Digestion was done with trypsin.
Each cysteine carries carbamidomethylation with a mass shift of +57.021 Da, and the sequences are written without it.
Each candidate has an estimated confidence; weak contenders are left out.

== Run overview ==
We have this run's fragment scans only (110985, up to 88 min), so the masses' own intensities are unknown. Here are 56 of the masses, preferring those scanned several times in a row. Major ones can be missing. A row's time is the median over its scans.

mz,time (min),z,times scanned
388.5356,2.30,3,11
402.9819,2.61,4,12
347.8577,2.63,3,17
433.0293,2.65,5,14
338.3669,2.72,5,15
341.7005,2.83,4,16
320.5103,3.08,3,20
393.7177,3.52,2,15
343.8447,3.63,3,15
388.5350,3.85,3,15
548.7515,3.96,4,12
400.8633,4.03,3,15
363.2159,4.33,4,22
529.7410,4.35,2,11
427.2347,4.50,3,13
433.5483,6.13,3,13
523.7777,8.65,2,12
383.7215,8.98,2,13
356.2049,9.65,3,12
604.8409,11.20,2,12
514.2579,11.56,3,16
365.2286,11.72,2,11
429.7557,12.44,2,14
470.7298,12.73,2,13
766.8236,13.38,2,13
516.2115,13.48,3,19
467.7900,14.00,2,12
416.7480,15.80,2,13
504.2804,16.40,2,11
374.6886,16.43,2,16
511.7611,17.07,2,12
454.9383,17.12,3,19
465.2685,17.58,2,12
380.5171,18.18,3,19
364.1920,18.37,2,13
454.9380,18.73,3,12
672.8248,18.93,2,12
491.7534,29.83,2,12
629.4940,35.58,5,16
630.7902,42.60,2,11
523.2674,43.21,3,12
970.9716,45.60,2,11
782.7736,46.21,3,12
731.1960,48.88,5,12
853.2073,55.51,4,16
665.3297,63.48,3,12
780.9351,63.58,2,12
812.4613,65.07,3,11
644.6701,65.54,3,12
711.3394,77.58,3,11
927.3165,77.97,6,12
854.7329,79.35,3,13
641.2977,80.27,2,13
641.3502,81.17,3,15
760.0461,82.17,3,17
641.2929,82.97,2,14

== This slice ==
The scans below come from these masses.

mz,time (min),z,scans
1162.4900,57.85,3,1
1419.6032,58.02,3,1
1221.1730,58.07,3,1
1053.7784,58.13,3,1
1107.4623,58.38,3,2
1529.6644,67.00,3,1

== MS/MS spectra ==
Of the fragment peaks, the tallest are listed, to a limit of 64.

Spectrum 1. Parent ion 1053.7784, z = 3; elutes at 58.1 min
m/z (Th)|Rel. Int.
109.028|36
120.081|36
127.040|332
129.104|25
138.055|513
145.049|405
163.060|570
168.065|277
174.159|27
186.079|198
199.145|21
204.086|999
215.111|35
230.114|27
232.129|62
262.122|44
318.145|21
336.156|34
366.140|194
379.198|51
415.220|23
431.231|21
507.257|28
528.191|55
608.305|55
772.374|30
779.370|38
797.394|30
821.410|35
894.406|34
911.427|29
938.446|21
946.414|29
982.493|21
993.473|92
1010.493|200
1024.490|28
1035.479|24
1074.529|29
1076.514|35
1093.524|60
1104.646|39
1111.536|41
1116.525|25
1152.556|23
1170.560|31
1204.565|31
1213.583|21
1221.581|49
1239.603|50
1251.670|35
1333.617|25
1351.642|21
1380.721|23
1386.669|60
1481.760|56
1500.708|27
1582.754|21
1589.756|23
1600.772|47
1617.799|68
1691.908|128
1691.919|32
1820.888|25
Peak identities: 232.129 (y2 +NV), 379.198 (y3 +F), 507.257 (y4 +Q), 608.305 (y5 +T), 821.410 (y7 +NV), 336.156 (b3 +AYT), 911.427 (b8), 1010.493 (b9 +V), 1111.536 (b10 +T), 1239.603 (b11 +Q), 1386.669 (b12 +F), 1500.708 (b13 +N), 318.145 (b3-H2O), 431.231 (b4-H2O), 779.370 (b7-H2O), 894.406 (b8-NH3), 993.473 (b9-NH3), 1093.524 (b10-H2O), 1221.581 (b11-H2O), 138.055 (ox HexNAc fragment), 168.065 (ox HexNAc-2H2O), 186.079 (ox HexNAc-H2O), 204.086 (ox HexNAc), 366.140 (ox HexHexNAc), 528.191 (ox Hex2HexNAc), 1617.799 (Y0), 1820.888 (Y1), 230.114 (internal TQ), 120.081 (immonium F)
Putative peptide: AYTINSFN[+1540.5285]VTQFNV as its M+1 isotope (very likely, 90%)

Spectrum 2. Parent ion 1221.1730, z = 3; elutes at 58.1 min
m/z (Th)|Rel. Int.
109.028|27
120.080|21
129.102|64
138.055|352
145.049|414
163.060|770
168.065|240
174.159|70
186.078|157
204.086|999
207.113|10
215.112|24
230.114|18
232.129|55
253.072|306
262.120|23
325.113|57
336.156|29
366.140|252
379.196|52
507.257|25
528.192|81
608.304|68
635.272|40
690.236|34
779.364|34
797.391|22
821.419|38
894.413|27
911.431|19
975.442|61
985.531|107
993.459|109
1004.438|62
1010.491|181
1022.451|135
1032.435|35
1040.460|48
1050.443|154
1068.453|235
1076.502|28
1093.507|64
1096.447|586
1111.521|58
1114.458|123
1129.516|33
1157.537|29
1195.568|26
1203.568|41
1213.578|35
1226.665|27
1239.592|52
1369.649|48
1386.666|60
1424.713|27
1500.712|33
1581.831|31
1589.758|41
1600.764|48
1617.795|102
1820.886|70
Peak identities: 232.129 (y2 +NV), 379.196 (y3 +F), 507.257 (y4 +Q), 608.304 (y5 +T), 821.419 (y7 +NV), 336.156 (b3 +AYT), 797.391 (b7), 911.431 (b8 +N), 1010.491 (b9 +V), 1111.521 (b10 +T), 1239.592 (b11 +Q), 1386.666 (b12 +F), 1500.712 (b13 +N), 779.364 (b7-H2O), 894.413 (b8-NH3), 993.459 (b9-NH3), 1369.649 (b12-NH3), 207.113 (a2), 138.055 (ox HexNAc fragment), 168.065 (ox HexNAc-2H2O), 186.078 (ox HexNAc-H2O), 204.086 (ox HexNAc), 366.140 (ox HexHexNAc), 528.192 (ox Hex2HexNAc), 1093.507 (Y3 2+), 1617.795 (Y0), 1820.886 (Y1), 230.114 (internal TQ), 262.120 (internal FN), 120.080 (immonium F)
Putative peptide: AYTINSFNVTQFNV plus an N-glycan near 2044 Da; its composition is open (very likely, 90%)

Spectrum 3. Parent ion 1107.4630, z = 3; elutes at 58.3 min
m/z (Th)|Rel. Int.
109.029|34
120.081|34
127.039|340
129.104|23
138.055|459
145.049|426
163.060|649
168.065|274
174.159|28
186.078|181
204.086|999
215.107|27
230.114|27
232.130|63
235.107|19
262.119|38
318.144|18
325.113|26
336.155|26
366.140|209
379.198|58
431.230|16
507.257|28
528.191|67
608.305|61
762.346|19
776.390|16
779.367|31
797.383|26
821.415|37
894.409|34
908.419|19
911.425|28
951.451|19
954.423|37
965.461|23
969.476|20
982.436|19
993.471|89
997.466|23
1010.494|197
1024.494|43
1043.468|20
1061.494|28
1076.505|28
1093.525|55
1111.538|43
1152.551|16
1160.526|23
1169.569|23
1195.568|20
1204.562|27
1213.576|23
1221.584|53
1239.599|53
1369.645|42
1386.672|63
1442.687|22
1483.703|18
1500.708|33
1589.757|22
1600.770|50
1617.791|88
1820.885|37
Peak identities: 232.130 (y2 +NV), 379.198 (y3 +F), 507.257 (y4 +Q), 608.305 (y5 +T), 821.415 (y7 +NV), 1169.569 (y10 +NSF), 235.107 (b2 +AY), 336.155 (b3 +T), 797.383 (b7), 911.425 (b8 +N), 1010.494 (b9 +V), 1111.538 (b10 +T), 1239.599 (b11 +Q), 1386.672 (b12 +F), 1500.708 (b13 +N), 951.451 (y8-NH3), 318.144 (b3-H2O), 431.230 (b4-H2O), 779.367 (b7-H2O), 894.409 (b8-NH3), 993.471 (b9-NH3), 1093.525 (b10-H2O), 1221.584 (b11-H2O), 1369.645 (b12-NH3), 1483.703 (b13-NH3), 138.055 (ox HexNAc fragment), 168.065 (ox HexNAc-2H2O), 186.078 (ox HexNAc-H2O), 204.086 (ox HexNAc), 366.140 (ox HexHexNAc), 528.191 (ox Hex2HexNAc), 1617.791 (Y0), 1820.885 (Y1), 230.114 (internal TQ), 262.119 (internal FN), 120.081 (immonium F)
Putative peptide: AYTINSFN[+1702.5813]VTQFNV (very likely, 90%)

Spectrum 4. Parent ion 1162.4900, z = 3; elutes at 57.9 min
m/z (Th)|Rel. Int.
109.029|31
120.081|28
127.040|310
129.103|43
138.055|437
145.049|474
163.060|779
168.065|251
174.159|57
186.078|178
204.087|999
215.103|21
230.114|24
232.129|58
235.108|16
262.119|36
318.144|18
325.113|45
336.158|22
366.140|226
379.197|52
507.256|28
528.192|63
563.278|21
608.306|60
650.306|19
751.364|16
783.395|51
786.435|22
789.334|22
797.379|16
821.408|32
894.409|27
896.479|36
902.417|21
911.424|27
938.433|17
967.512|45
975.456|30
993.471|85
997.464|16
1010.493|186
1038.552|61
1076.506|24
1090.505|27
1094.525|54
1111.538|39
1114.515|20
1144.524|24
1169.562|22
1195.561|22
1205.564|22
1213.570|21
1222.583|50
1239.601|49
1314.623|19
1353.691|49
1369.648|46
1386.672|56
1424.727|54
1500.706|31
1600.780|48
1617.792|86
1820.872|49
Peak identities: 232.129 (y2 +NV), 379.197 (y3 +F), 507.256 (y4 +Q), 608.306 (y5 +T), 821.408 (y7 +NV), 1169.562 (y10 +NSF), 235.108 (b2 +AY), 336.158 (b3 +T), 563.278 (b5 +IN), 650.306 (b6 +S), 797.379 (b7 +F), 911.424 (b8 +N), 1010.493 (b9 +V), 1111.538 (b10 +T), 1239.601 (b11 +Q), 1386.672 (b12 +F), 1500.706 (b13 +N), 215.103 (y2-NH3), 318.144 (b3-H2O), 894.409 (b8-NH3), 993.471 (b9-NH3), 1094.525 (b10-NH3), 1222.583 (b11-NH3), 1369.648 (b12-NH3), 138.055 (ox HexNAc fragment), 168.065 (ox HexNAc-2H2O), 186.078 (ox HexNAc-H2O), 204.087 (ox HexNAc), 366.140 (ox HexHexNAc), 528.192 (ox Hex2HexNAc), 1617.792 (Y0), 1820.872 (Y1), 230.114 (internal TQ), 262.119 (internal FN), 120.081 (immonium F)
Putative peptide: AYTINSFNVTQFNV plus an N-glycan near 1867 Da; its composition is open, taking the precursor as the M+1 isotope peak (very likely, 90%)

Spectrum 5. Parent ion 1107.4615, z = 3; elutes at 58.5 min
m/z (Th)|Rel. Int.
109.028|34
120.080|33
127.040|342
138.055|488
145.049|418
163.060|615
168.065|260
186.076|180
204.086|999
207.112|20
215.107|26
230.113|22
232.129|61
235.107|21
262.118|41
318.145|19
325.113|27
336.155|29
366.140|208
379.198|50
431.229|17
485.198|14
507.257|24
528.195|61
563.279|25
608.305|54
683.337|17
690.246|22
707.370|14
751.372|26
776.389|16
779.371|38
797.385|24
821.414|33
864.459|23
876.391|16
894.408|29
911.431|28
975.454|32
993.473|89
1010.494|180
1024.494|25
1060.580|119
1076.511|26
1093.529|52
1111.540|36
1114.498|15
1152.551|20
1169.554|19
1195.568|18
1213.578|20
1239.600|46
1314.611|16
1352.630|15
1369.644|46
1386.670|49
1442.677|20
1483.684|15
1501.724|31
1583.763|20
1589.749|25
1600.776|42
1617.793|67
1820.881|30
Peak identities: 232.129 (y2 +NV), 379.198 (y3 +F), 507.257 (y4 +Q), 608.305 (y5 +T), 707.370 (y6 +V), 821.414 (y7 +N), 1169.554 (y10 +NSF), 235.107 (b2 +AY), 336.155 (b3 +T), 563.279 (b5 +IN), 797.385 (b7 +SF), 911.431 (b8 +N), 1010.494 (b9 +V), 1111.540 (b10 +T), 1239.600 (b11 +Q), 1386.670 (b12 +F), 318.145 (b3-H2O), 431.229 (b4-H2O), 779.371 (b7-H2O), 993.473 (b9-NH3), 1093.529 (b10-H2O), 1369.644 (b12-NH3), 1483.684 (b13-NH3), 207.112 (a2), 138.055 (ox HexNAc fragment), 168.065 (ox HexNAc-2H2O), 186.076 (ox HexNAc-H2O), 204.086 (ox HexNAc), 366.140 (ox HexHexNAc), 528.195 (ox Hex2HexNAc), 1617.793 (Y0), 1820.881 (Y1), 230.113 (internal TQ), 262.118 (internal FN), 120.080 (immonium F)
Putative peptide: AYTINSFN[+1702.5813]VTQFNV (very likely, 90%)

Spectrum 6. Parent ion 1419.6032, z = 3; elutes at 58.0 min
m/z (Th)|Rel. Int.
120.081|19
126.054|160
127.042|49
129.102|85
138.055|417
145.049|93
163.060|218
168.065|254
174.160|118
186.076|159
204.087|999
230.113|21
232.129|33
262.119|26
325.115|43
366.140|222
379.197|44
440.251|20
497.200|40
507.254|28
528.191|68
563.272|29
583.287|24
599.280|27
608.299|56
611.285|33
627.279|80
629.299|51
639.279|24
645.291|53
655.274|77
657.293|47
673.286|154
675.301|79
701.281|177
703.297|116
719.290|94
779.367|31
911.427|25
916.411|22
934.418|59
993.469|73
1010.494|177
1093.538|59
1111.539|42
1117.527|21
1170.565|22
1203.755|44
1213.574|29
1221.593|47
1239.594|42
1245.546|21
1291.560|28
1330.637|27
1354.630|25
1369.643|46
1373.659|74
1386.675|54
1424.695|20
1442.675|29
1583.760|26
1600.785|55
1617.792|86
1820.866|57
Peak identities: 232.129 (y2 +NV), 379.197 (y3 +F), 507.254 (y4 +Q), 608.299 (y5 +T), 563.272 (b5), 911.427 (b8 +SFN), 1010.494 (b9 +V), 1111.539 (b10 +T), 1239.594 (b11 +Q), 1386.675 (b12 +F), 779.367 (b7-H2O), 993.469 (b9-NH3), 1093.538 (b10-H2O), 1221.593 (b11-H2O), 1369.643 (b12-NH3), 138.055 (ox HexNAc fragment), 168.065 (ox HexNAc-2H2O), 186.076 (ox HexNAc-H2O), 204.087 (ox HexNAc), 366.140 (ox HexHexNAc), 528.191 (ox Hex2HexNAc), 1617.792 (Y0), 1820.866 (Y1), 230.113 (internal TQ), 262.119 (internal FN), 120.081 (immonium F)
Putative peptide: AYTINSFNVTQFNV with an N-glycan of about 2637 Da, composition not settled, taking the precursor as the M+2 isotope peak (very likely, 90%)

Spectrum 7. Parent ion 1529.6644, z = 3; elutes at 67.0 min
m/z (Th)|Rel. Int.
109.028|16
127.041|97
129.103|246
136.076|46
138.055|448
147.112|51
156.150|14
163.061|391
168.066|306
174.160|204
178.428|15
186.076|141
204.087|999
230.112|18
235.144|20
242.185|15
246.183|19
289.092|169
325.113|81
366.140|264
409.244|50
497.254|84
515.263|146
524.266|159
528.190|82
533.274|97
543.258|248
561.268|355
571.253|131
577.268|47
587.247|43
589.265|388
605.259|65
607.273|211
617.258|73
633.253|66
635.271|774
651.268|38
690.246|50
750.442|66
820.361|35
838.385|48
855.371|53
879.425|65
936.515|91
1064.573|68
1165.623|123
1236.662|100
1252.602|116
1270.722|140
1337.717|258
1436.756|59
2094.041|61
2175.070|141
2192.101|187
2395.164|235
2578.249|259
Peak identities: 147.112 (y1 +K), 246.183 (y2 +V), 409.244 (y3 +Y), 524.266 (y4 +D), 750.442 (y6 +LI), 936.515 (y7 +W), 1064.573 (y8 +Q), 1165.623 (y9 +T), 1236.662 (y10 +A), 1337.717 (y11 +T), 1436.756 (y12 +V), 129.103 (y1-H2O), 235.144 (a2), 138.055 (ox HexNAc fragment), 168.066 (ox HexNAc-2H2O), 186.076 (ox HexNAc-H2O), 204.087 (ox HexNAc), 366.140 (ox HexHexNAc), 528.190 (ox Hex2HexNAc), 2192.101 (Y0), 2395.164 (Y1), 230.112 (internal TQ), 136.076 (immonium Y)
Putative peptide: YVYN[+2393.8726]DTVTATQWLIDYVK as its M+1 isotope (very likely, 90%)

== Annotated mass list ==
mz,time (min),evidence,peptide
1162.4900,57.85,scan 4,"AYTINSFNVTQFNV plus an N-glycan near 1867 Da; its composition is open, taking the precursor as the M+1 isotope peak"
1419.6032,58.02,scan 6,"AYTINSFNVTQFNV carrying about 2637 Da of N-glycan of unsettled composition, taking the precursor as the M+2 isotope peak"
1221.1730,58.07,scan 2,"AYTINSFNVTQFNV, glycosylated (about 2044 Da of glycan, composition uncertain)"
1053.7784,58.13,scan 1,AYTINSFN[+1540.5285]VTQFNV as its M+1 isotope
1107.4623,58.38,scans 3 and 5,AYTINSFN[+1702.5813]VTQFNV
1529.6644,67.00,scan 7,YVYN[+2393.8726]DTVTATQWLIDYVK as its M+1 isotope